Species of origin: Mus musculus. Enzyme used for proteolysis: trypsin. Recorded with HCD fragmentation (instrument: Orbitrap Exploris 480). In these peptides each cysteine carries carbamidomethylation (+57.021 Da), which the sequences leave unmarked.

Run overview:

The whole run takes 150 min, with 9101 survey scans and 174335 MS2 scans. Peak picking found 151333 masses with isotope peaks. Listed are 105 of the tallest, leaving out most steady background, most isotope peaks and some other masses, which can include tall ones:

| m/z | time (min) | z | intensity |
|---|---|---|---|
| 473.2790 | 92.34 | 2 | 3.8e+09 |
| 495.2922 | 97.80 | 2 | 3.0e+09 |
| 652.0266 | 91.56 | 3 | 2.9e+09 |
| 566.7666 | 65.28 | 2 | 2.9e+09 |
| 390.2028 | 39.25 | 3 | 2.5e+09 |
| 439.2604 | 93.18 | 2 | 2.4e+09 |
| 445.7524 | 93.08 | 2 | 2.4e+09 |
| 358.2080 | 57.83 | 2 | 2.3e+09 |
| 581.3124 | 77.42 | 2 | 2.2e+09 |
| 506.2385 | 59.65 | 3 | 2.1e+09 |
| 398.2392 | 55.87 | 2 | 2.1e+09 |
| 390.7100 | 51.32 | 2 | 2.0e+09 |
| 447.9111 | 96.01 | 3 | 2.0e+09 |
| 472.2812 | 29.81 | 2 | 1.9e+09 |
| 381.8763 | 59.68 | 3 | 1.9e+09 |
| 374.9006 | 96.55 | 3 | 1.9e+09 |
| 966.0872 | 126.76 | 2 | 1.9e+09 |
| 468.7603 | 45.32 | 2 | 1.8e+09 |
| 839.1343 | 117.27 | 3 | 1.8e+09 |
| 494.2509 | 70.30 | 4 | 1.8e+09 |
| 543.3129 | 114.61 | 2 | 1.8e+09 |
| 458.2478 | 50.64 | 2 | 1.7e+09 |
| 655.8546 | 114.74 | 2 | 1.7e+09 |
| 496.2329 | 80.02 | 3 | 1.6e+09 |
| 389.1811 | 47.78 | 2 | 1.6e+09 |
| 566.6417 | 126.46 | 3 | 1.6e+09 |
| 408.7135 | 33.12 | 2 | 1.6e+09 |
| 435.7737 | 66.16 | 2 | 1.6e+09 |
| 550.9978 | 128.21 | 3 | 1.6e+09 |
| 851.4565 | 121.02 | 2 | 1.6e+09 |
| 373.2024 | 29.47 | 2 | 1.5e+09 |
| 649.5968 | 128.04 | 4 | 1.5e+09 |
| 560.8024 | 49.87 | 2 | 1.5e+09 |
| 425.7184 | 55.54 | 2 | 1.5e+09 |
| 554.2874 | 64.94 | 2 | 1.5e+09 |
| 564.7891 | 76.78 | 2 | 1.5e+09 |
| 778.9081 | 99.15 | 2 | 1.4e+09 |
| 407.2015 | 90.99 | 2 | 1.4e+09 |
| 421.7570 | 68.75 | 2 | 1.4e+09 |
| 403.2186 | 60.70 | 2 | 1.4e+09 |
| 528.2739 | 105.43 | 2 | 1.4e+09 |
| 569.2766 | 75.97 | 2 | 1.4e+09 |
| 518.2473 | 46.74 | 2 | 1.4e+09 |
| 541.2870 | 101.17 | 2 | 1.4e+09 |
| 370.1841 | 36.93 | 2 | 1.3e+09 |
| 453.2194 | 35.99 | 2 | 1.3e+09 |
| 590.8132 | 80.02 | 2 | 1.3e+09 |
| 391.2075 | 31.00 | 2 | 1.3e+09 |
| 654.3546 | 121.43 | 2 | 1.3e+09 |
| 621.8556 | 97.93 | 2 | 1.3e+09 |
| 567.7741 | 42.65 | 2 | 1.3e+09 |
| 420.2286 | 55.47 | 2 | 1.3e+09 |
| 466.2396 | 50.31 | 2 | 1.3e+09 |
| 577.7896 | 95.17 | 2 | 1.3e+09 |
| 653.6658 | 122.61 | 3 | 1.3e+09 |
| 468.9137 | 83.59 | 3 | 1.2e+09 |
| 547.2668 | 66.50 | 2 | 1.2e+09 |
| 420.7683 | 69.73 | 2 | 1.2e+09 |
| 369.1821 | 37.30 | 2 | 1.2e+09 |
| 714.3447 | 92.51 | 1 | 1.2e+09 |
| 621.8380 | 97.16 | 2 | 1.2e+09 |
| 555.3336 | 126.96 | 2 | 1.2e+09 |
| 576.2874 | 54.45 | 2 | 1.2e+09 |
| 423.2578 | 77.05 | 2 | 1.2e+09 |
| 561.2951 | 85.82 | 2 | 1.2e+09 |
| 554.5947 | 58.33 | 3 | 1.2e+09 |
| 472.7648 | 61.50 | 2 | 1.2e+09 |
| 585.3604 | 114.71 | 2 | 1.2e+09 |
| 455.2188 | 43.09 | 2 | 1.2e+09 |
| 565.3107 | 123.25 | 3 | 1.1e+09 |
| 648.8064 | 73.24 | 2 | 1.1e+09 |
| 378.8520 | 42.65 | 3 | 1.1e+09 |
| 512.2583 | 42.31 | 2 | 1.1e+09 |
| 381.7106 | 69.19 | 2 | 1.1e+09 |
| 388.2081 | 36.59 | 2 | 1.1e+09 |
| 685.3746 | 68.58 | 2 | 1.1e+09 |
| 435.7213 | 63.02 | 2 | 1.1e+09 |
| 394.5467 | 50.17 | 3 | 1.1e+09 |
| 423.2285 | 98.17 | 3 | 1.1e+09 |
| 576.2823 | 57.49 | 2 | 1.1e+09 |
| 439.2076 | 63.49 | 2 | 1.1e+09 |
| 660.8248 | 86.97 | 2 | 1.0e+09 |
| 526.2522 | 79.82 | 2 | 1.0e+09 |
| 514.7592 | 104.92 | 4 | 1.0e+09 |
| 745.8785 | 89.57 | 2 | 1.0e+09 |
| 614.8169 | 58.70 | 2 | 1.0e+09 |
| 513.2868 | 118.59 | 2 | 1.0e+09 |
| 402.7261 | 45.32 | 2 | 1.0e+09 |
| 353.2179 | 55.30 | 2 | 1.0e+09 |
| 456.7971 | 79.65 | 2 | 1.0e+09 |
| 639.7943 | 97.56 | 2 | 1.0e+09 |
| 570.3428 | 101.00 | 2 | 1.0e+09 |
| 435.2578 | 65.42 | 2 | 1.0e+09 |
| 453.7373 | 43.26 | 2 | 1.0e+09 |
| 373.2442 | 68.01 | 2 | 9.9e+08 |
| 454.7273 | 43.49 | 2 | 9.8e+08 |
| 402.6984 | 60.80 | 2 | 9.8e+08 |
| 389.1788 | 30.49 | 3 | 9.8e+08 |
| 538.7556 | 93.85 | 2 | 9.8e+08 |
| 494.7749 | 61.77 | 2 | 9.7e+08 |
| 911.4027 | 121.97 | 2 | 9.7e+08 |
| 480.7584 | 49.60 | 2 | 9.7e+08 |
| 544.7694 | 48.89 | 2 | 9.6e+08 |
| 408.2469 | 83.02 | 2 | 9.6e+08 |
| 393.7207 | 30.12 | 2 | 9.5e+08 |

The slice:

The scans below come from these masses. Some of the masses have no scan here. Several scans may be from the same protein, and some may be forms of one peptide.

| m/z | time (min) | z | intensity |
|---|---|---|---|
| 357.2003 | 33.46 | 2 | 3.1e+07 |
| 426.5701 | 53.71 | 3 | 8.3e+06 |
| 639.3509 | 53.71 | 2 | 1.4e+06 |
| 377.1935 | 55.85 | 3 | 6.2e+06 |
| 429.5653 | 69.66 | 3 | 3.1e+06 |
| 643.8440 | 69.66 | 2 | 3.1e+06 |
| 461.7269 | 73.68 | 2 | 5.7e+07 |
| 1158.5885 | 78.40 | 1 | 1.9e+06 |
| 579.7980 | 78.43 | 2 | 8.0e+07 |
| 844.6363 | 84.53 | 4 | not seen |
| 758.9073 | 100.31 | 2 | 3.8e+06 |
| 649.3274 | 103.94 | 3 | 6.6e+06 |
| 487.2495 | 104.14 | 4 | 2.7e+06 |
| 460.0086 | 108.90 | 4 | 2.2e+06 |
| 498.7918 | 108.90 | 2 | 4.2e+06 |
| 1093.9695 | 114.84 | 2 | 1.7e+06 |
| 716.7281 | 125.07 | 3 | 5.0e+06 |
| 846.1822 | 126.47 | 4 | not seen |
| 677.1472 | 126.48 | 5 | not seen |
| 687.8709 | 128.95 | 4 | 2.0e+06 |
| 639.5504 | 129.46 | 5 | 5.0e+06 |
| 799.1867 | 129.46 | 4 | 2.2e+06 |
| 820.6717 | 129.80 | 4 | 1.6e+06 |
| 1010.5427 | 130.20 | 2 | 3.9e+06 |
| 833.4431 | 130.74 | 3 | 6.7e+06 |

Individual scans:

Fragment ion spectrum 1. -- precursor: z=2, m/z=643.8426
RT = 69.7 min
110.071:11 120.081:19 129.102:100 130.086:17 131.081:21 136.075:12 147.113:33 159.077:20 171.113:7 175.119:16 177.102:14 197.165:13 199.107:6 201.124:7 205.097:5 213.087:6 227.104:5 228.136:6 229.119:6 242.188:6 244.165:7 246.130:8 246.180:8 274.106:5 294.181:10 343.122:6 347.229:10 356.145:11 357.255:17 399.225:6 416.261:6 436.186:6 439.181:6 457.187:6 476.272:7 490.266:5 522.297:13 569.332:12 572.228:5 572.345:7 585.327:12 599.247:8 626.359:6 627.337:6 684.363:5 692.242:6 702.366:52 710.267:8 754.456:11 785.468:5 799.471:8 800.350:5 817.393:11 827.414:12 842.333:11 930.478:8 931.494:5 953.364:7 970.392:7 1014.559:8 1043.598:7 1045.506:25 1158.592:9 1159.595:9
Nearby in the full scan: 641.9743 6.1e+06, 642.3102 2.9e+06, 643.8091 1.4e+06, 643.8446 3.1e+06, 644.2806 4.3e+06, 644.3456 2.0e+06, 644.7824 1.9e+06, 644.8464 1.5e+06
Sequence: KIDIDPEETVK - very strong
From: UV excision repair protein RAD23 homolog B (Rad23b, P54728)
Peak assignments: y1-H2O at 129.102; y6 at 702.366; y1 at 147.113; y9 at 1045.506; y1-NH3 at 130.086; b5 at 585.327; int PEE at 356.145; y7 at 817.393; y3 at 347.229; y10 isotope at 1159.595; y10 at 1158.592; y2 at 246.180; y8 at 930.478; y4 at 476.272; b2 at 242.188; y6-H2O at 684.363

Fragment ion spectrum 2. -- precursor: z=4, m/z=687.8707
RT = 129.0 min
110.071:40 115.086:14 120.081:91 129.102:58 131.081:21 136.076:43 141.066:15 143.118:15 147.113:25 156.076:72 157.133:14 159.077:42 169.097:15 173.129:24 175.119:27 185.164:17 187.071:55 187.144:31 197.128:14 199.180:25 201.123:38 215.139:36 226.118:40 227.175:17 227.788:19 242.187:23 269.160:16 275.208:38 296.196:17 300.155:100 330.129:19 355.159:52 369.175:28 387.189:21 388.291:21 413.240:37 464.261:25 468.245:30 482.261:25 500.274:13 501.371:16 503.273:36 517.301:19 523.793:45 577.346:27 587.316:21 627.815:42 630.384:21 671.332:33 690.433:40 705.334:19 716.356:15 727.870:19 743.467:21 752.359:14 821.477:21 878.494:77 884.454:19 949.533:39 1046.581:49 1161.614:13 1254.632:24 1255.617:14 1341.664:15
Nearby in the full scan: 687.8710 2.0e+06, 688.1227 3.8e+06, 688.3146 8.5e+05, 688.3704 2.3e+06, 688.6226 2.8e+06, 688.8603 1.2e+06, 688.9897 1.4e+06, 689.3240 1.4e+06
Sequence: GELSIIPQEITLLSPCLHMLPHLH - very strong
From: Lysine--tRNA ligase (Kars1, Q99MN1)
Peak assignments: b3 at 300.155; y1 at 156.076; b2 at 187.071; int PQE at 355.159; y3+++ at 136.076; a2 at 159.077; y10++ at 627.815; immonium H at 110.071; y4 at 503.273; y11++ at 671.332; int IPQE at 468.245; b4-H2O at 369.175; b5-H2O at 482.261; y10 at 1254.632; b4 at 387.189; y12++ at 727.870; y7 at 884.454; y2 at 269.160; y11 at 1341.664; int PCLHML at 752.359; b5 at 500.274

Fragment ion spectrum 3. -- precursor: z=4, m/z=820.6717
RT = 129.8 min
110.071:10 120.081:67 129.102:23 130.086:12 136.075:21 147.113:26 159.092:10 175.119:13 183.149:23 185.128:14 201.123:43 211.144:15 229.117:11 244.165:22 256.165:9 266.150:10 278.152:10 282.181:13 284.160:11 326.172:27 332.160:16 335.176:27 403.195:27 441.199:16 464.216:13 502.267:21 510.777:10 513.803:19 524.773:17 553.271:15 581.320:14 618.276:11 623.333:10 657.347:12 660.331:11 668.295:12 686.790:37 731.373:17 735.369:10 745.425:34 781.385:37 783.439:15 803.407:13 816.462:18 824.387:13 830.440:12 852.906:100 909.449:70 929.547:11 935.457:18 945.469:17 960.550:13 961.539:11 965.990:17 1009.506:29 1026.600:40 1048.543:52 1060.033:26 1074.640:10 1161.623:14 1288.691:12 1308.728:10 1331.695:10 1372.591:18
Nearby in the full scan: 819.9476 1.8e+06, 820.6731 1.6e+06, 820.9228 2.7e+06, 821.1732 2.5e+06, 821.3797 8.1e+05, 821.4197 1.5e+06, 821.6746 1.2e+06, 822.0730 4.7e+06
Sequence: DISTNHLPGLLTSLLGLRPECEQSALEGMK - very strong
From: Proline-, glutamic acid- and leucine-rich protein 1 (Pelp1, Q9DBD5)
Peak assignments: y15++ at 852.906; y16++ at 909.449; b10 at 1048.543; a2 at 201.123; b7 at 781.385; y18++ at 1009.506; y3 at 335.176; y19++ at 1060.033; y1 at 147.113; int LP-CO at 183.149; y1-H2O at 129.102; b9 at 935.457; y17++ at 965.990; b10++ at 524.773; int LP at 211.144; b11++ at 581.320; b11 at 1161.623; int AL at 185.128; y14++ at 824.387; y4 at 464.216; b6 at 668.295; y1-NH3 at 130.086; b2 at 229.117; y2 at 278.152; b13-H2O at 1331.695; immonium H at 110.071; b12-NH3++ at 623.333; y7 at 735.369

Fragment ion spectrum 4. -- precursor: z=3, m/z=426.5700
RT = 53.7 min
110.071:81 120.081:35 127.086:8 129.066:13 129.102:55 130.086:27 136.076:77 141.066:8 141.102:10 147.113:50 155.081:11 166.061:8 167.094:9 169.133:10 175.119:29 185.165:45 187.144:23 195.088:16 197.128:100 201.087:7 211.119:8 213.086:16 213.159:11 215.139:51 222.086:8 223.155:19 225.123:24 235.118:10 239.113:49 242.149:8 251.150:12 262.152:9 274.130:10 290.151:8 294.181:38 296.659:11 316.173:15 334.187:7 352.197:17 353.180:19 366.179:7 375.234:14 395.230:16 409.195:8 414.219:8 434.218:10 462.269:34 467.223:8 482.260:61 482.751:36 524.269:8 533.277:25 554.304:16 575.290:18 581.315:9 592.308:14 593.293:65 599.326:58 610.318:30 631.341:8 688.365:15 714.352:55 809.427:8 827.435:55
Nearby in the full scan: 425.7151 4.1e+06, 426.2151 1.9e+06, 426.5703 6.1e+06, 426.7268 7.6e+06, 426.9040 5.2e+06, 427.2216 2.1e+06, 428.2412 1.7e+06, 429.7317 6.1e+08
Sequence: VLTHIDHSLSR - very strong
From: Methionine--tRNA ligase, cytoplasmic (Mars1, Q68FL6)
Peak assignments: immonium H at 110.071; y5 at 599.326; y6 at 714.352; y7 at 827.435; a2 at 185.165; y8++ at 482.751; y4 at 462.269; y1 at 175.119; y9++ at 533.277; int LTH at 352.197; y3 at 375.234; b2 at 213.159; y2 at 262.152; y5-H2O at 581.315; y7++ at 414.219; int THID at 467.223; y7-H2O at 809.427; y9-H2O++ at 524.269; int HID at 366.179; int LTH-H2O at 334.187

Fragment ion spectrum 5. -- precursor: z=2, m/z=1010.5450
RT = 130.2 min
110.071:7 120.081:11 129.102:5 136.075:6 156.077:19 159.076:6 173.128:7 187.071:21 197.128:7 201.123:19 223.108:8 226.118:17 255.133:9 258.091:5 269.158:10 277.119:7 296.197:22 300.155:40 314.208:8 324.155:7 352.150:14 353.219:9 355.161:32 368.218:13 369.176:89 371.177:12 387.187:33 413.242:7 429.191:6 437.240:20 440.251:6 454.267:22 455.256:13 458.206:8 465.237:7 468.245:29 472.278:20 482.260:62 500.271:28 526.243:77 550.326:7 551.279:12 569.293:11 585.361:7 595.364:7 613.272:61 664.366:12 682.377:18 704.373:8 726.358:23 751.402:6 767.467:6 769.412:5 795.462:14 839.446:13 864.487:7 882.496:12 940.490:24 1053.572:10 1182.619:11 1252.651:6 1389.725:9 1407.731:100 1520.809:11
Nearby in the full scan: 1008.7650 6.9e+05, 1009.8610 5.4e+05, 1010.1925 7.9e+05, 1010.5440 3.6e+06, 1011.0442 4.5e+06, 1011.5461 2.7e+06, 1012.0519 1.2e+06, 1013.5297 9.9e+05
Compared with scan 2, this peptide measures about 728.38 Da lighter. Recurring here: that scan's b2, b3, b4, b5, y1 and y2. Shifted by that mass: scan 2's y10 to 526.243 (y4 here), y11 to 613.272 (y5 here).
Sequence: GELSIIPQEITLLSPCLH - very strong
From: Lysine--tRNA ligase (Kars1, Q99MN1)
Peak assignments: y12 at 1407.731; b4-H2O at 369.176; y4 at 526.243; b5-H2O at 482.260; y5 at 613.272; b3 at 300.155; b4 at 387.187; int PQE at 355.161; int IPQE at 468.245; b5 at 500.271; y8 at 940.490; y6 at 726.358; int LSI-H2O at 296.197; b2 at 187.071; a5 at 472.278; y1 at 156.077; int LS at 201.123; int PQEITL at 682.377; int PQ at 226.118; y7 at 839.446; int PCL at 371.177; y13 at 1520.809; int PQEIT at 569.293; y10 at 1182.619; y2 at 269.158; y9 at 1053.572; y12-H2O at 1389.725; int LSPC at 458.206; y12++ at 704.373; int LSI at 314.208; immonium H at 110.071; int LS-CO at 173.128; y3 at 429.191; a2 at 159.076; int PC at 258.091

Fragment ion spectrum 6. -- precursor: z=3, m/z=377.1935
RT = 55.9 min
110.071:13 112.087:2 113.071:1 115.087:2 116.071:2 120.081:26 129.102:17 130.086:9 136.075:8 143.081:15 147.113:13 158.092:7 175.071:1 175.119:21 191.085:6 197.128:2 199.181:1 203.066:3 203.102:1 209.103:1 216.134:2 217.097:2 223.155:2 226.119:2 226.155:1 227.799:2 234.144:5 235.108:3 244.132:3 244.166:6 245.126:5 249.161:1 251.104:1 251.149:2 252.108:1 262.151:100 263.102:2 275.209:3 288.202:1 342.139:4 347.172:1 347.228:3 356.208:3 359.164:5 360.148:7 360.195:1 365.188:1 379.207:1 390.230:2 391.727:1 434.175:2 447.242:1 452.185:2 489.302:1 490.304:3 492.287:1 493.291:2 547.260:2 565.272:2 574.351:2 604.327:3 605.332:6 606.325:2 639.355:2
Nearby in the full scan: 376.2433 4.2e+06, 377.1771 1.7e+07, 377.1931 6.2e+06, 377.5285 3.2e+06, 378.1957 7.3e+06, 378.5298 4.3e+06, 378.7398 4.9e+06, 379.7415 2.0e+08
Sequence: SMEAHNILSK - very strong
From: RNA polymerase II subunit A C-terminal domain phosphatase SSU72 (Ssu72, Q9CY97)
Peak assignments: y1-H2O at 129.102; immonium H at 110.071; y1 at 147.113; y1-NH3 at 130.086; a2 at 191.085; y2 at 234.144; y6++ at 356.208; y3 at 347.228; y2-H2O at 216.134; y5 at 574.351; y8-H2O++ at 447.242; y7++ at 391.727

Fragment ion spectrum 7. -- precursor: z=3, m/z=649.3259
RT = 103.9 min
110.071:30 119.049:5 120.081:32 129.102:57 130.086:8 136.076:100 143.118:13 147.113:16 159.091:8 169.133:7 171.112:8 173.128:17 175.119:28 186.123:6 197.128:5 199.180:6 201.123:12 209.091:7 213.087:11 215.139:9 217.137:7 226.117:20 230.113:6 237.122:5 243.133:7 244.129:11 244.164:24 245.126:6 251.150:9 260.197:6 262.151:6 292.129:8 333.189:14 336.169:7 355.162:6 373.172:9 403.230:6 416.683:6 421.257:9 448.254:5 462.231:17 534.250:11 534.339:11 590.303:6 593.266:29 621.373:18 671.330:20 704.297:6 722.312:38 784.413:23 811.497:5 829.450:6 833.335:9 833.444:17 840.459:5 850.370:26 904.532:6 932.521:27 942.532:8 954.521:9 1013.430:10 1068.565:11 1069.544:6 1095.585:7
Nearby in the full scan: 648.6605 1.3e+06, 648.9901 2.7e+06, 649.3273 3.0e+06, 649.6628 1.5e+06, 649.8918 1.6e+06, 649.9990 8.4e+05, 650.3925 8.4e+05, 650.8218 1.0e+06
Sequence: GILHLSPDVYQEMEASR selected as M+1 - strong
Peak assignments: immonium Y at 136.076; y6 at 722.312; immonium H at 110.071; y5 at 593.266; y1 at 175.119; b9 at 932.521; y7 at 850.370; b6 at 621.373; int LS-CO at 173.128; y4 at 462.231; b8 at 833.444; y3 at 333.189; a2 at 143.118; int LS at 201.123; int PD at 213.087; b5 at 534.339; y8 at 1013.430; y7-NH3 at 833.335; b4 at 421.257; int LH at 251.150; b2 at 171.112; int YQ at 292.129; b10 at 1095.585; y6-H2O at 704.297; y7-H2O++ at 416.683; y2 at 262.151; y2-NH3 at 245.126

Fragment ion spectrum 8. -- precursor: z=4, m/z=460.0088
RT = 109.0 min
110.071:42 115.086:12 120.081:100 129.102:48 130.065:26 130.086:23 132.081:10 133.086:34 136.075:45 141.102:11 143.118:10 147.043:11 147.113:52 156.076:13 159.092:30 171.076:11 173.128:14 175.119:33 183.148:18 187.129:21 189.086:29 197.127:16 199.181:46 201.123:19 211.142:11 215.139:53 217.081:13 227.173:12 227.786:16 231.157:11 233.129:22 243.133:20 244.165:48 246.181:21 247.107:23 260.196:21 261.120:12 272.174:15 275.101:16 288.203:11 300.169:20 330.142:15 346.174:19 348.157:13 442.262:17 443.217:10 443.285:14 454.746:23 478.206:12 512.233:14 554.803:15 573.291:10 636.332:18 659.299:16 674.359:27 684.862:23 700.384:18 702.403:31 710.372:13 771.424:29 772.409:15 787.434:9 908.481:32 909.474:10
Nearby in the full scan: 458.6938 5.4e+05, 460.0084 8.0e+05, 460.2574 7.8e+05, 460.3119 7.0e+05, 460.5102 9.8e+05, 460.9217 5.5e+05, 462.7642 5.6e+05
Sequence: ILELPYSIHAFQHLR - very strong
From: Tetratricopeptide repeat protein 17 (Ttc17, E9PVB5)
Peak assignments: immonium F at 120.081; a2 at 199.181; immonium Y at 136.075; immonium H at 110.071; y1 at 175.119; y7 at 908.481; y6 at 771.424; y11++ at 684.862; y7++ at 454.746; y5 at 700.384; y10++ at 636.332; y9++ at 554.803; int PYS-H2O at 330.142; int PYS at 348.157; b2 at 227.173; y2 at 288.203

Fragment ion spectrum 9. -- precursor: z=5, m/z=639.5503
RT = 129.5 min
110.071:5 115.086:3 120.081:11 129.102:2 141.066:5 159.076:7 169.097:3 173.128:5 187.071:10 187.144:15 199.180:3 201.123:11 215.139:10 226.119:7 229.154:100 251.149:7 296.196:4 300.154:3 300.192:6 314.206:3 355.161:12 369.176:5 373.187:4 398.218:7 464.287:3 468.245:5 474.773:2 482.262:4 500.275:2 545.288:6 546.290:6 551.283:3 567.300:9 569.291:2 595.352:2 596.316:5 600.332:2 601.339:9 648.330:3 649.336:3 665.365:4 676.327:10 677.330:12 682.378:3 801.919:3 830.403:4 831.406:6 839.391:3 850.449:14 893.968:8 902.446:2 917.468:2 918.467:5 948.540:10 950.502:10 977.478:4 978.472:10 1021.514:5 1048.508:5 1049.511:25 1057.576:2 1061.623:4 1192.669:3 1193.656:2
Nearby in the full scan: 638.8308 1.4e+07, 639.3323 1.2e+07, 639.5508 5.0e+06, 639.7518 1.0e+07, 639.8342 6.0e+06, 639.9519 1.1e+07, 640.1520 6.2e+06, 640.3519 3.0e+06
Against scan 2, the neutral mass is about 445.26 Da heavier. Shared peaks include scan 2's b2, b3 and b5. Shifted by that mass, divided by the ion's charge: scan 2's y1 to 601.339 (y5 here), y4 to 948.540 (y8 here), y10++ to 850.449 (y14++ here), y11++ to 893.968 (y15++ here), y12++ to 950.502 (y16++ here).
Sequence: GELSIIPQEITLLSPCLHMLPHLHFGLK - very strong
From: Lysine--tRNA ligase (Kars1, Q99MN1)
Peak assignments: y14++ at 850.449; int PQE at 355.161; immonium F at 120.081; y5+++ at 201.123; y8 at 948.540; b2 at 187.071; y16++ at 950.502; y14+++ at 567.300; y5 at 601.339; y15++ at 893.968; a2 at 159.076; int LHF at 398.218; y3-NH3 at 300.192; y15+++ at 596.316; immonium H at 110.071; b4-H2O at 369.176; int IPQE at 468.245; b5-H2O at 482.262; y11++ at 665.365; int LSI-H2O at 296.196; y9 at 1061.623; y4 at 464.287; b3 at 300.154; int PQEITL at 682.378; y10 at 1192.669; y13++ at 801.919; int LSI at 314.206; y18++ at 1057.576; y1-H2O at 129.102; y8++ at 474.773; int PQEIT at 569.291; b5 at 500.275; b6-H2O at 595.352

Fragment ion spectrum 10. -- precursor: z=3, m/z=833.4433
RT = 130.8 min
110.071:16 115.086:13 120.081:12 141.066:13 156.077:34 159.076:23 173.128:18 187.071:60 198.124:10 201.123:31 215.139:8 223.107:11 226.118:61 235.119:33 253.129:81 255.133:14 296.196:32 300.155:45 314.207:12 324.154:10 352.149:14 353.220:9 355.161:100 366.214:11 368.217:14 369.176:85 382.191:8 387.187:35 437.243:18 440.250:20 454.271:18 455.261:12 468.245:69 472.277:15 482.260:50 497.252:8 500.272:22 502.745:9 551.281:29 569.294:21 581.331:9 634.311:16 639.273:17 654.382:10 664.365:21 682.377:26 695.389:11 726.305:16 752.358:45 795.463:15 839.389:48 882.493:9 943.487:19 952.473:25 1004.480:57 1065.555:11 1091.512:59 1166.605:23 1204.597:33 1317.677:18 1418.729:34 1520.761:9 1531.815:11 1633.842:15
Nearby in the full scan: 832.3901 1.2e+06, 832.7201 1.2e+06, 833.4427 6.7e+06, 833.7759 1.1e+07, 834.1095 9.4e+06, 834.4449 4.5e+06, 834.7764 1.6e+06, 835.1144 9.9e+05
Against scan 2, the neutral mass is about 250.15 Da lighter. Shared peaks include scan 2's b2, b3, b4, b5 and y1. Moved by the same mass, divided by the ion's charge: scan 2's y4 to 253.129 (y2 here), y7 to 634.311 (y5 here), y10 to 1004.480 (y8 here), y10++ to 502.745 (y8++ here), y11 to 1091.512 (y9 here).
Sequence: GELSIIPQEITLLSPCLHMLPH - very strong
From: Lysine--tRNA ligase (Kars1, Q99MN1)
Peak assignments: int PQE at 355.161; b4-H2O at 369.176; y2 at 253.129; int IPQE at 468.245; int PQ at 226.118; b2 at 187.071; y9 at 1091.512; y8 at 1004.480; b5-H2O at 482.260; b3 at 300.155; int PCLHML at 752.358; b4 at 387.187; y12 at 1418.729; y1 at 156.077; y10 at 1204.597; y2-H2O at 235.119; int LSI-H2O at 296.196; int LS at 201.123; int PQEITL at 682.377; a2 at 159.076; b5 at 500.272; int PQEIT at 569.294; y16++ at 943.487; y11 at 1317.677; int LS-CO at 173.128; int PCLHM at 639.273; immonium H at 110.071; y5 at 634.311; a5 at 472.277; int LSI at 314.207; y13 at 1531.815; y3 at 366.214; int PQ-CO at 198.124; y8++ at 502.745; int LHM at 382.191; int IT at 215.139; y4 at 497.252

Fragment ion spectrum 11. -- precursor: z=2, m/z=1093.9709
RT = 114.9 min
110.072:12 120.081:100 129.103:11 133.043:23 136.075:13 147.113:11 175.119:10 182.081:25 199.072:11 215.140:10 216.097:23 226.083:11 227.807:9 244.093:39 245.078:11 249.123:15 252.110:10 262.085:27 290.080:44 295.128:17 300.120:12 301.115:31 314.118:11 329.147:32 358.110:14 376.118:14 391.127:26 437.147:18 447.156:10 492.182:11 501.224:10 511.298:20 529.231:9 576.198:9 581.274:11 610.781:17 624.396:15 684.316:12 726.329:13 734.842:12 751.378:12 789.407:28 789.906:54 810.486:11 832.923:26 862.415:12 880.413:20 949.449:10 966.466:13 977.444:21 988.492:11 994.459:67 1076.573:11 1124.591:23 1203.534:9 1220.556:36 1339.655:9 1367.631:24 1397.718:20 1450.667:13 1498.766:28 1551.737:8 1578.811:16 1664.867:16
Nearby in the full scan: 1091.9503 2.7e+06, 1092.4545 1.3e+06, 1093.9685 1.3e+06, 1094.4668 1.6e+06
Sequence: NEGIDLTHNPEFTTCEFY - very strong
From: Lysine--tRNA ligase (Kars1, Q99MN1)
Peak assignments: immonium F at 120.081; b9 at 994.459; int CE at 290.080; b2 at 244.093; b11 at 1220.556; y2 at 329.147; b3 at 301.115; int TC at 262.085; int TCE at 391.127; y1 at 182.081; b12 at 1367.631; immonium C(cam) at 133.043; a2 at 216.097; b9-NH3 at 977.444; b8 at 880.413; int CEF at 437.147; b11++ at 610.781; int FT at 249.123; a9 at 966.466; b7-NH3 at 726.329; immonium Y at 136.075; b13-H2O at 1450.667; b12++ at 684.316; b8-H2O at 862.415; immonium H at 110.072; b13++ at 734.842; b2-H2O at 226.083; int LT at 215.140; int HN at 252.110; b5 at 529.231; b11-NH3 at 1203.534

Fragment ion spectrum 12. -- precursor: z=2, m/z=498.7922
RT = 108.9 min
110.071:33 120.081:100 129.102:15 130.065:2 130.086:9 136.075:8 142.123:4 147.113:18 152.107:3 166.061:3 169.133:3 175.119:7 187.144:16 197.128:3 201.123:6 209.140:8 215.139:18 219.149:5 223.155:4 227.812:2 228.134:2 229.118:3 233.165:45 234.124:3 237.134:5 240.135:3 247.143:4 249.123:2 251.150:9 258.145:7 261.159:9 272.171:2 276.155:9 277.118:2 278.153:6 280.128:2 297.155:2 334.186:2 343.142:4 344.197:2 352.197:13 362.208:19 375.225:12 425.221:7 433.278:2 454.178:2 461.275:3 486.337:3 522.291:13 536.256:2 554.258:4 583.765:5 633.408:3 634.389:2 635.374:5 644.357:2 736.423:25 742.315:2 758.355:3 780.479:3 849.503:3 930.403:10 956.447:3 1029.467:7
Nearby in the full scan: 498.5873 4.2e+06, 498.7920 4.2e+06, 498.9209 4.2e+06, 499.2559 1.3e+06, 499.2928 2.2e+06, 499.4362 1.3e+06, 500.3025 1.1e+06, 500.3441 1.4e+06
Sequence: FITLFVEK - very strong
From: AMSH-like protease (Stambpl1, Q76N33)
Peak assignments: immonium F at 120.081; a2 at 233.165; y6 at 736.423; b3 at 362.208; y1 at 147.113; y1-H2O at 129.102; y4 at 522.291; y3 at 375.225; y1-NH3 at 130.086; y2 at 276.155; b2 at 261.159; y2-H2O at 258.145; int VE-CO at 201.123; int FV-CO at 219.149; y5 at 635.374; int FV at 247.143; y7 at 849.503; int TLFV at 461.275; int VE at 229.118; b3-H2O at 344.197
Looks chimeric with: LTLHVGDGFEFMK, charge 3, m/z 498.59; its peaks: b2 at 215.139; y2 at 278.153; y3 at 425.221; y6 at 758.355; y8 at 930.403; y9 at 1029.467

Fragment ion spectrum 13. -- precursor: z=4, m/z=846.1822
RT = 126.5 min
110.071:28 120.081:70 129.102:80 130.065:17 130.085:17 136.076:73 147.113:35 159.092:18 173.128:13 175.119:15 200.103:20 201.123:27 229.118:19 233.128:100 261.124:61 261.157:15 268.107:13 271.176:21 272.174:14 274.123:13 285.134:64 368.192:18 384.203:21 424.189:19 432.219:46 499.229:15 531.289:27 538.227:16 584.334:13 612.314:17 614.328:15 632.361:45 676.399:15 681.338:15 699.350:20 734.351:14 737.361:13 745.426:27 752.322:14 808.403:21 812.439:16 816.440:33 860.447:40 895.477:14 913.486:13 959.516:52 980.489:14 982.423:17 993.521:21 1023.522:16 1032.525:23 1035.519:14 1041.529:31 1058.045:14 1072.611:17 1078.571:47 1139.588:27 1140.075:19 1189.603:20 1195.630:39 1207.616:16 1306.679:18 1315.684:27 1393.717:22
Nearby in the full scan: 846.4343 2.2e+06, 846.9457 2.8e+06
Sequence: FHVDISLTQFIQEYSHLQPGDHLTDVTLK - strong
From: Lysine--tRNA ligase (Kars1, Q99MN1)
Peak assignments: y1-H2O at 129.102; immonium Y at 136.076; immonium F at 120.081; b2 at 285.134; y11 at 1195.630; y1 at 147.113; b9 at 1041.529; immonium H at 110.071; b3 at 384.203; b6 at 699.350; y1-NH3 at 130.085; b5 at 612.314; b7 at 812.439; b9-H2O at 1023.522; b4 at 499.229; b6-H2O at 681.338; b8-H2O at 895.477; b8 at 913.486

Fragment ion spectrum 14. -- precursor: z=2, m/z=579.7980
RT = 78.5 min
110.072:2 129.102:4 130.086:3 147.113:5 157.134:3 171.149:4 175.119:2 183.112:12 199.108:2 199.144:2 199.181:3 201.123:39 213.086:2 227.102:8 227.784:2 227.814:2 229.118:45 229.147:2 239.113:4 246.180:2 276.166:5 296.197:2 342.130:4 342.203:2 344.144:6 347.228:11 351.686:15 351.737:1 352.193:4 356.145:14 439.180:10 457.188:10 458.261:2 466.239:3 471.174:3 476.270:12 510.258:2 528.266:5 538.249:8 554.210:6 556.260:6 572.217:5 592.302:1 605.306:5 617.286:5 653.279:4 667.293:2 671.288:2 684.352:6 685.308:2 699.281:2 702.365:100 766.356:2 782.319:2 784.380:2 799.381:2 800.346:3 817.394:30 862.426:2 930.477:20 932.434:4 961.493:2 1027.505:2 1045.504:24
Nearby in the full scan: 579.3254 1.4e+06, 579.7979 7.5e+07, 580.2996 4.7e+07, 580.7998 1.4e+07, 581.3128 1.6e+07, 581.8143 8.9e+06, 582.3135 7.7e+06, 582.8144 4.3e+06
Relative to scan 1, this peptide measures about 128.09 Da lighter. The peaks in common include scan 1's y1, y2, y3, y4, y6, y7, y8 and y9.
Sequence: IDIDPEETVK - very strong
From: UV excision repair protein RAD23 homolog B (Rad23b, P54728)
Peak assignments: y6 at 702.365; b2 at 229.118; a2 at 201.123; y7 at 817.394; y9 at 1045.504; y8 at 930.477; y6++ at 351.686; int PEE at 356.145; y4 at 476.270; y3 at 347.228; int PE at 227.102; int DID at 344.144; int PEETV at 556.260; y6-H2O at 684.352; y1 at 147.113; y1-H2O at 129.102; int DPE at 342.130; int DPEE at 471.174; y1-NH3 at 130.086; y2 at 246.180; y4-H2O at 458.261; b3 at 342.203; y7-H2O at 799.381; int PE-CO at 199.108; int DP at 213.086

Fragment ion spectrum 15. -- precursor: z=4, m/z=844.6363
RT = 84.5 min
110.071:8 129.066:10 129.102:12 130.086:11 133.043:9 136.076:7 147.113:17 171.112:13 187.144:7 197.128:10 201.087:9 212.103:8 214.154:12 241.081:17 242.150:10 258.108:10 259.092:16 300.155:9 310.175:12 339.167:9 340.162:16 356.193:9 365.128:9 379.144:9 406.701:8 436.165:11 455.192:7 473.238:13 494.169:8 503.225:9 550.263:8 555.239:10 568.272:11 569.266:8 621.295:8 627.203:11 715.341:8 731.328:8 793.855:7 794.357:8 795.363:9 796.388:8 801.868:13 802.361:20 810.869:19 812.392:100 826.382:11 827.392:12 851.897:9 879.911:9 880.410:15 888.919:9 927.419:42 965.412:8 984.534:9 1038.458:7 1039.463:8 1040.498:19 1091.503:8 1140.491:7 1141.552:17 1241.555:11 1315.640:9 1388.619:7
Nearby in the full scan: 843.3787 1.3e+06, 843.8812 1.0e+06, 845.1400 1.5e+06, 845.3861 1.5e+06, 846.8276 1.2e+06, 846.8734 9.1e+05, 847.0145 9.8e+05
Sequence: QLNQTASAPNHTADNGVGAEEETLDPNQYYK - strong
From: Lysine--tRNA ligase (Kars1, Q99MN1)
Peak assignments: y6 at 812.392; y7 at 927.419; b16-NH3++ at 802.361; y8 at 1040.498; b16++ at 810.869; y1 at 147.113; y9 at 1141.552; int EE-H2O at 241.081; int EE at 259.092; int PNQ at 340.162; b18-NH3++ at 880.410; b16-H2O++ at 801.868; y3 at 473.238; y2 at 310.175; y1-H2O at 129.102; a2 at 214.154; b5-NH3 at 568.272; y1-NH3 at 130.086; int GA at 129.066; b2 at 242.150; int GAE at 258.108; int AE at 201.087; b17-NH3++ at 851.897; int PNQY at 503.225; b3-NH3 at 339.167; b3 at 356.193; y6-NH3 at 795.363; b18++ at 888.919; b18-H2O++ at 879.911; y6++ at 406.701; int PN at 212.103; b8-H2O at 796.388; immonium H at 110.071; y5 at 715.341; int QYY at 455.192; immonium Y at 136.076

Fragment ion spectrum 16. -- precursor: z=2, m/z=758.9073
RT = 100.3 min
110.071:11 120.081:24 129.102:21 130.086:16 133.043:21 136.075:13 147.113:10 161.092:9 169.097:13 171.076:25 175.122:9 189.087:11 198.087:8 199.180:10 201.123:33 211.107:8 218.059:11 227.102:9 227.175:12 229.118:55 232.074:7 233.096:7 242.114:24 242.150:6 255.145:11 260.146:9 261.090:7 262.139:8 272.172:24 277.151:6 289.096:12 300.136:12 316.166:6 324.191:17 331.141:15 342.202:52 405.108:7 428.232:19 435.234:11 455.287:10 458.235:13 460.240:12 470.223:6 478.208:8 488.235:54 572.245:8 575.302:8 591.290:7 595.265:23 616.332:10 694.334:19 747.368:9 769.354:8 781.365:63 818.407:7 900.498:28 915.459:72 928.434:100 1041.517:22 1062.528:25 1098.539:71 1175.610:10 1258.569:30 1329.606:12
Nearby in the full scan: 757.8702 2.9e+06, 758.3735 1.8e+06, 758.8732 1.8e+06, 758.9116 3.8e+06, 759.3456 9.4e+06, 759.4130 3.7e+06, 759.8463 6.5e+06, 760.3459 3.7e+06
Sequence: EVLLFPAMKPEDK - very strong
From: Lysine--tRNA ligase (Kars1, Q99MN1)
Peak assignments: y8 at 915.459; b2 at 229.118; y4 at 488.235; b3 at 342.202; a2 at 201.123; y9 at 1062.528; immonium F at 120.081; y1-H2O at 129.102; int PAMK at 428.232; b3-H2O at 324.191; y1-NH3 at 130.086; y8++ at 458.235; int PAM at 300.136; y1 at 147.113; b4 at 455.287; y10 at 1175.610; y5 at 616.332; y6 at 747.368; y2 at 262.139; b2-H2O at 211.107; y7 at 818.407; int FPA at 316.166; y4-H2O at 470.223

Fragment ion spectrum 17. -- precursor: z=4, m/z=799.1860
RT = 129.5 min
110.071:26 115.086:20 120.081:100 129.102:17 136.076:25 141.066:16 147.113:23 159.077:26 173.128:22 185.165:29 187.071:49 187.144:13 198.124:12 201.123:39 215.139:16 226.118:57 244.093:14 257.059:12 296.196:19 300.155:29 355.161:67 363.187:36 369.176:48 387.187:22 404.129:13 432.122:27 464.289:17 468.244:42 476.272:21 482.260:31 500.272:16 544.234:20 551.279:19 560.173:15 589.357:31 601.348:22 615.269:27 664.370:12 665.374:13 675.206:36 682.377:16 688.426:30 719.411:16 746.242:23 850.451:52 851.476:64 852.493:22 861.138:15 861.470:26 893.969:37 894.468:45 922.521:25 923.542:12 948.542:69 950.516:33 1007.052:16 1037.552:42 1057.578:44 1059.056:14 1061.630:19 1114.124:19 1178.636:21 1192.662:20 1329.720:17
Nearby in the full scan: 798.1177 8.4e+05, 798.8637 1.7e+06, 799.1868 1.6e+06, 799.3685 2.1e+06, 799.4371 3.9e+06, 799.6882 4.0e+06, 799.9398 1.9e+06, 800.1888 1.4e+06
Same neutral mass as scan 9, at another charge and at about the same time. Shared peaks include that scan's y8, y9, y10, y11++, y14++, y15++, y16++ and y18++.
Sequence: GELSIIPQEITLLSPCLHMLPHLHFGLK - very strong
From: Lysine--tRNA ligase (Kars1, Q99MN1)
Peak assignments: immonium F at 120.081; y8 at 948.542; int PQE at 355.161; y7 at 851.476; int PQ at 226.118; y14++ at 850.451; b2 at 187.071; b4-H2O at 369.176; y15++ isotope at 894.468; y18++ at 1057.578; int IPQE at 468.244; y5+++ at 201.123; y15++ at 893.969; y16++ at 950.516; b5-H2O at 482.260; b3 at 300.155; a2 at 159.077; y22+++ isotope at 861.470; immonium H at 110.071; y1 at 147.113; b4 at 387.187; y5 at 601.348; y20++ at 1178.636; y10 at 1192.662; y9 at 1061.630; y19++ at 1114.124; y4 at 464.289; y11 at 1329.720; y1-H2O at 129.102; y17++ at 1007.052; int IT at 215.139; b5 at 500.272; int PQEITL at 682.377; y22+++ at 861.138; int IT-CO at 187.144; y11++ at 665.374; int PQ-CO at 198.124

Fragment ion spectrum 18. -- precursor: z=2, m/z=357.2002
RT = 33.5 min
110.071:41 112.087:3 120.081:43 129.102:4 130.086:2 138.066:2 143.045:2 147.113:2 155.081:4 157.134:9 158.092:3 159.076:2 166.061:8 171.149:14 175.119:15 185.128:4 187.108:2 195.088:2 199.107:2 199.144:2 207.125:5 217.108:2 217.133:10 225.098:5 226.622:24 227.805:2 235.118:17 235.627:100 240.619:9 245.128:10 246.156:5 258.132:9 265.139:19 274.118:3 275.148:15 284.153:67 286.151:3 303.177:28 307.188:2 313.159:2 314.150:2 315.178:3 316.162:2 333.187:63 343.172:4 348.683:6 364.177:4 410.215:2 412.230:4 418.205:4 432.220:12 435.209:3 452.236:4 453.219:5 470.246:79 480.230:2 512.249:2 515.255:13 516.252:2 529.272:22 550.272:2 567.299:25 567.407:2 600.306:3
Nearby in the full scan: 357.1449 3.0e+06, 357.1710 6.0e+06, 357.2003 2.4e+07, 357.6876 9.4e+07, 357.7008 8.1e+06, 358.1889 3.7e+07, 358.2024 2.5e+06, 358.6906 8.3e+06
Sequence: LAEPGAR - moderate or LAPEGAR - very weak
From: Ring finger protein 39 (Rnf39, A2RT81), if the peptide is right
Peak assignments (first sequence): y3 at 303.177; y5 at 529.272; y5++ at 265.139; y1 at 175.119; a2 at 157.134; precursor-NH3++ at 348.683; y2 at 246.156; b2 at 185.128; immonium R-NH3 at 112.087; y1-NH3 at 158.092; y3-NH3 at 286.151; y6 at 600.306; y5-NH3 at 512.249

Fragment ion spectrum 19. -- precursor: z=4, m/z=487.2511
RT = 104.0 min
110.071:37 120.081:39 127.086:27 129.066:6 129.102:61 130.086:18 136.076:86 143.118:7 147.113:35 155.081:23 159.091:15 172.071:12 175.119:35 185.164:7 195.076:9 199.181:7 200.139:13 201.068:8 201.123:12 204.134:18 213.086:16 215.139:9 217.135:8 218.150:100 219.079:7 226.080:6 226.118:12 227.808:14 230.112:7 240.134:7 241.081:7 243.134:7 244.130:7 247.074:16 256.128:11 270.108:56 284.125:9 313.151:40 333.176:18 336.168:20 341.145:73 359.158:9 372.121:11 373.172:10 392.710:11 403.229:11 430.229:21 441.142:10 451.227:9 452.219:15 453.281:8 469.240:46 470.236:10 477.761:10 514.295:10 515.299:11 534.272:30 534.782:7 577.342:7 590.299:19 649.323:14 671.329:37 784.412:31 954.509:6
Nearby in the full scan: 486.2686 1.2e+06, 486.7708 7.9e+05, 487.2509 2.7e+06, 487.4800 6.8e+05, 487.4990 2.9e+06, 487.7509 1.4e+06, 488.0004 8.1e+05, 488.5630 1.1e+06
Sequence: DKELYTQNGILHMLDR - very strong
From: RNA polymerase II subunit A C-terminal domain phosphatase SSU72 (Ssu72, Q9CY97)
Peak assignments: immonium Y at 136.076; y5 at 671.329; immonium H at 110.071; y1 at 175.119; y6 at 784.412; y4 at 534.272; y5++ at 336.168; y10-NH3++ at 590.299; b5 at 649.323; b2-H2O at 226.118; y3 at 403.229; y6++ at 392.710; y8++ at 477.761; b3 at 373.172; y9++ at 534.782; b2 at 244.130; y8 at 954.509

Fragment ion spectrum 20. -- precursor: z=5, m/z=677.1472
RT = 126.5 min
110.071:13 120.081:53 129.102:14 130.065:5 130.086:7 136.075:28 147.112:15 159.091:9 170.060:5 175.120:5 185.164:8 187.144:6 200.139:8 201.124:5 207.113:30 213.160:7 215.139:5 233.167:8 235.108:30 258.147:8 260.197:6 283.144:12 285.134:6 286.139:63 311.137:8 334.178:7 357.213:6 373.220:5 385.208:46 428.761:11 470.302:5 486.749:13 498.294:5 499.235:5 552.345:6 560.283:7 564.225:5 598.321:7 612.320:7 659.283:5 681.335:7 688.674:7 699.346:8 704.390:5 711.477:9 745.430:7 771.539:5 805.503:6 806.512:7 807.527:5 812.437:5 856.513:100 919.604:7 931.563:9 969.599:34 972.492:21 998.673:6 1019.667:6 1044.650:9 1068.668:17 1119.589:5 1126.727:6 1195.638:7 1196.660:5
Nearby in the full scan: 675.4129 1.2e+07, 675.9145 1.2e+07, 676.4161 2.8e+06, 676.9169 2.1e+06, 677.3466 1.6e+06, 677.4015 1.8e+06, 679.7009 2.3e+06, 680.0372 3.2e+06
The same neutral mass as scan 13, in a different charge state and at about the same time. Recurring here: scan 13's b2, b4, b5, b6, b7, y1 and y11.
Sequence: FHVDISLTQFIQEYSHLQPGDHLTDVTLK - strong
From: Lysine--tRNA ligase (Kars1, Q99MN1)
Peak assignments: immonium F at 120.081; immonium Y at 136.075; y1 at 147.112; y1-H2O at 129.102; immonium H at 110.071; b6 at 699.346; b6-H2O at 681.335; y1-NH3 at 130.086; y11 at 1195.638; b5 at 612.320; y11++ at 598.321; b2 at 285.134; y2 at 260.197; b4 at 499.235; b7 at 812.437

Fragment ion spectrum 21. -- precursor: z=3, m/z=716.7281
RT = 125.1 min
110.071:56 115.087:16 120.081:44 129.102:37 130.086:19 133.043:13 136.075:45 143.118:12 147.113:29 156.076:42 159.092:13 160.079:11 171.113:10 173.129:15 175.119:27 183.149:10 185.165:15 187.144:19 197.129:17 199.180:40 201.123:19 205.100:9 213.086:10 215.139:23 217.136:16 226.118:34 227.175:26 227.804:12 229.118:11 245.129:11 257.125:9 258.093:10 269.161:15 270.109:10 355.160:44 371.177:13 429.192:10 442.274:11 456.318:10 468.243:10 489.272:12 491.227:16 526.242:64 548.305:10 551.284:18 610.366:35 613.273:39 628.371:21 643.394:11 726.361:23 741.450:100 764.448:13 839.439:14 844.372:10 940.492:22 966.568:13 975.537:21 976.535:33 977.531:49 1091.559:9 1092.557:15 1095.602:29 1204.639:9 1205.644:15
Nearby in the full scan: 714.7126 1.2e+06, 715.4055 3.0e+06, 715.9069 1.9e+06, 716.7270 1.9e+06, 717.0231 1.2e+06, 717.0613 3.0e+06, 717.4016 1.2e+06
Compared with scan 5, the neutral mass is about 128.09 Da heavier. Recurring here: scan 5's y1, y2, y3, y4, y5, y6, y7 and y8. Moved by the same mass: scan 5's b5 to 628.371 (b6 here).
Sequence: KGELSIIPQEITLLSPCLH - very strong
From: Lysine--tRNA ligase (Kars1, Q99MN1)
Peak assignments: b7 at 741.450; y4 at 526.242; immonium H at 110.071; int PQE at 355.160; y1 at 156.076; y5 at 613.273; b10 at 1095.602; y6 at 726.361; y8 at 940.492; b6 at 628.371; y2 at 269.161; y7 at 839.439; int PCL at 371.177; immonium C(cam) at 133.043; b9 at 966.568; int IPQE at 468.243; b10++ at 548.305; y3 at 429.192

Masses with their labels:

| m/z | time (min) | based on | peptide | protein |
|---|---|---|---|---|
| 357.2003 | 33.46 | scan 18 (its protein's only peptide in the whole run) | LAEPGAR (uncertain) | Rnf39, if the peptide is right (rests on one peptide) |
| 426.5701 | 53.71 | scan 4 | VLTHIDHSLSR | Mars1 |
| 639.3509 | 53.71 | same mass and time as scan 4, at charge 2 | VLTHIDHSLSR | Mars1 |
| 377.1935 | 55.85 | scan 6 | SMEAHNILSK | Ssu72 |
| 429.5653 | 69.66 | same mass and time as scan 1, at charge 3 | KIDIDPEETVK | Rad23b |
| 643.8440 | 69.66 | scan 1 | KIDIDPEETVK | Rad23b |
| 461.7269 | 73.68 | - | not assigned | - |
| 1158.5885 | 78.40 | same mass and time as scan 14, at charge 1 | IDIDPEETVK | Rad23b |
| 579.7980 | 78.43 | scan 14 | IDIDPEETVK | Rad23b |
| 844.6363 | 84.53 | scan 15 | QLNQTASAPNHTADNGVGAEEETLDPNQYYK | Kars1 |
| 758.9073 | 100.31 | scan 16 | EVLLFPAMKPEDK | Kars1 |
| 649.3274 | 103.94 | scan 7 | GILHLSPDVYQEMEASR selected as M+1 | - |
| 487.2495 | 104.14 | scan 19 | DKELYTQNGILHMLDR | Ssu72 |
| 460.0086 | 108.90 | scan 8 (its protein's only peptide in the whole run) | ILELPYSIHAFQHLR | Ttc17 (rests on one peptide) |
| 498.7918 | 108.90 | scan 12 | FITLFVEK | Stambpl1 |
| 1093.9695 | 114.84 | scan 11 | NEGIDLTHNPEFTTCEFY | Kars1 |
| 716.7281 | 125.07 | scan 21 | KGELSIIPQEITLLSPCLH | Kars1 |
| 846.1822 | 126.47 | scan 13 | FHVDISLTQFIQEYSHLQPGDHLTDVTLK | Kars1 |
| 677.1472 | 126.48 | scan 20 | FHVDISLTQFIQEYSHLQPGDHLTDVTLK | Kars1 |
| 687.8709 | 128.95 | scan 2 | GELSIIPQEITLLSPCLHMLPHLH | Kars1 |
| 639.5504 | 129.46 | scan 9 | GELSIIPQEITLLSPCLHMLPHLHFGLK | Kars1 |
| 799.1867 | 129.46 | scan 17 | GELSIIPQEITLLSPCLHMLPHLHFGLK | Kars1 |
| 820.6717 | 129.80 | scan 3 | DISTNHLPGLLTSLLGLRPECEQSALEGMK | Pelp1 |
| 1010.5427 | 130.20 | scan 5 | GELSIIPQEITLLSPCLH | Kars1 |
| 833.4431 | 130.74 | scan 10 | GELSIIPQEITLLSPCLHMLPH | Kars1 |

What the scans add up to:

- Scans 1 and 14: 2 peptides of UV excision repair protein RAD23 homolog B (Rad23b, P54728). These scans cover residues 14-24 of its 416 residues.
- Scans 2, 5, 9, 10, 11, 13, 15, 16, 17, 20 and 21: 9 peptides of Lysine--tRNA ligase (Kars1, Q99MN1). These scans cover residues 46-76, 97-125, 191-219, 322-339 and 564-576 of its 595 residues.
- Scans 6 and 19: 2 peptides of RNA polymerase II subunit A C-terminal domain phosphatase SSU72 (Ssu72, Q9CY97). These scans cover residues 19-28 and 72-87 of its 194 residues.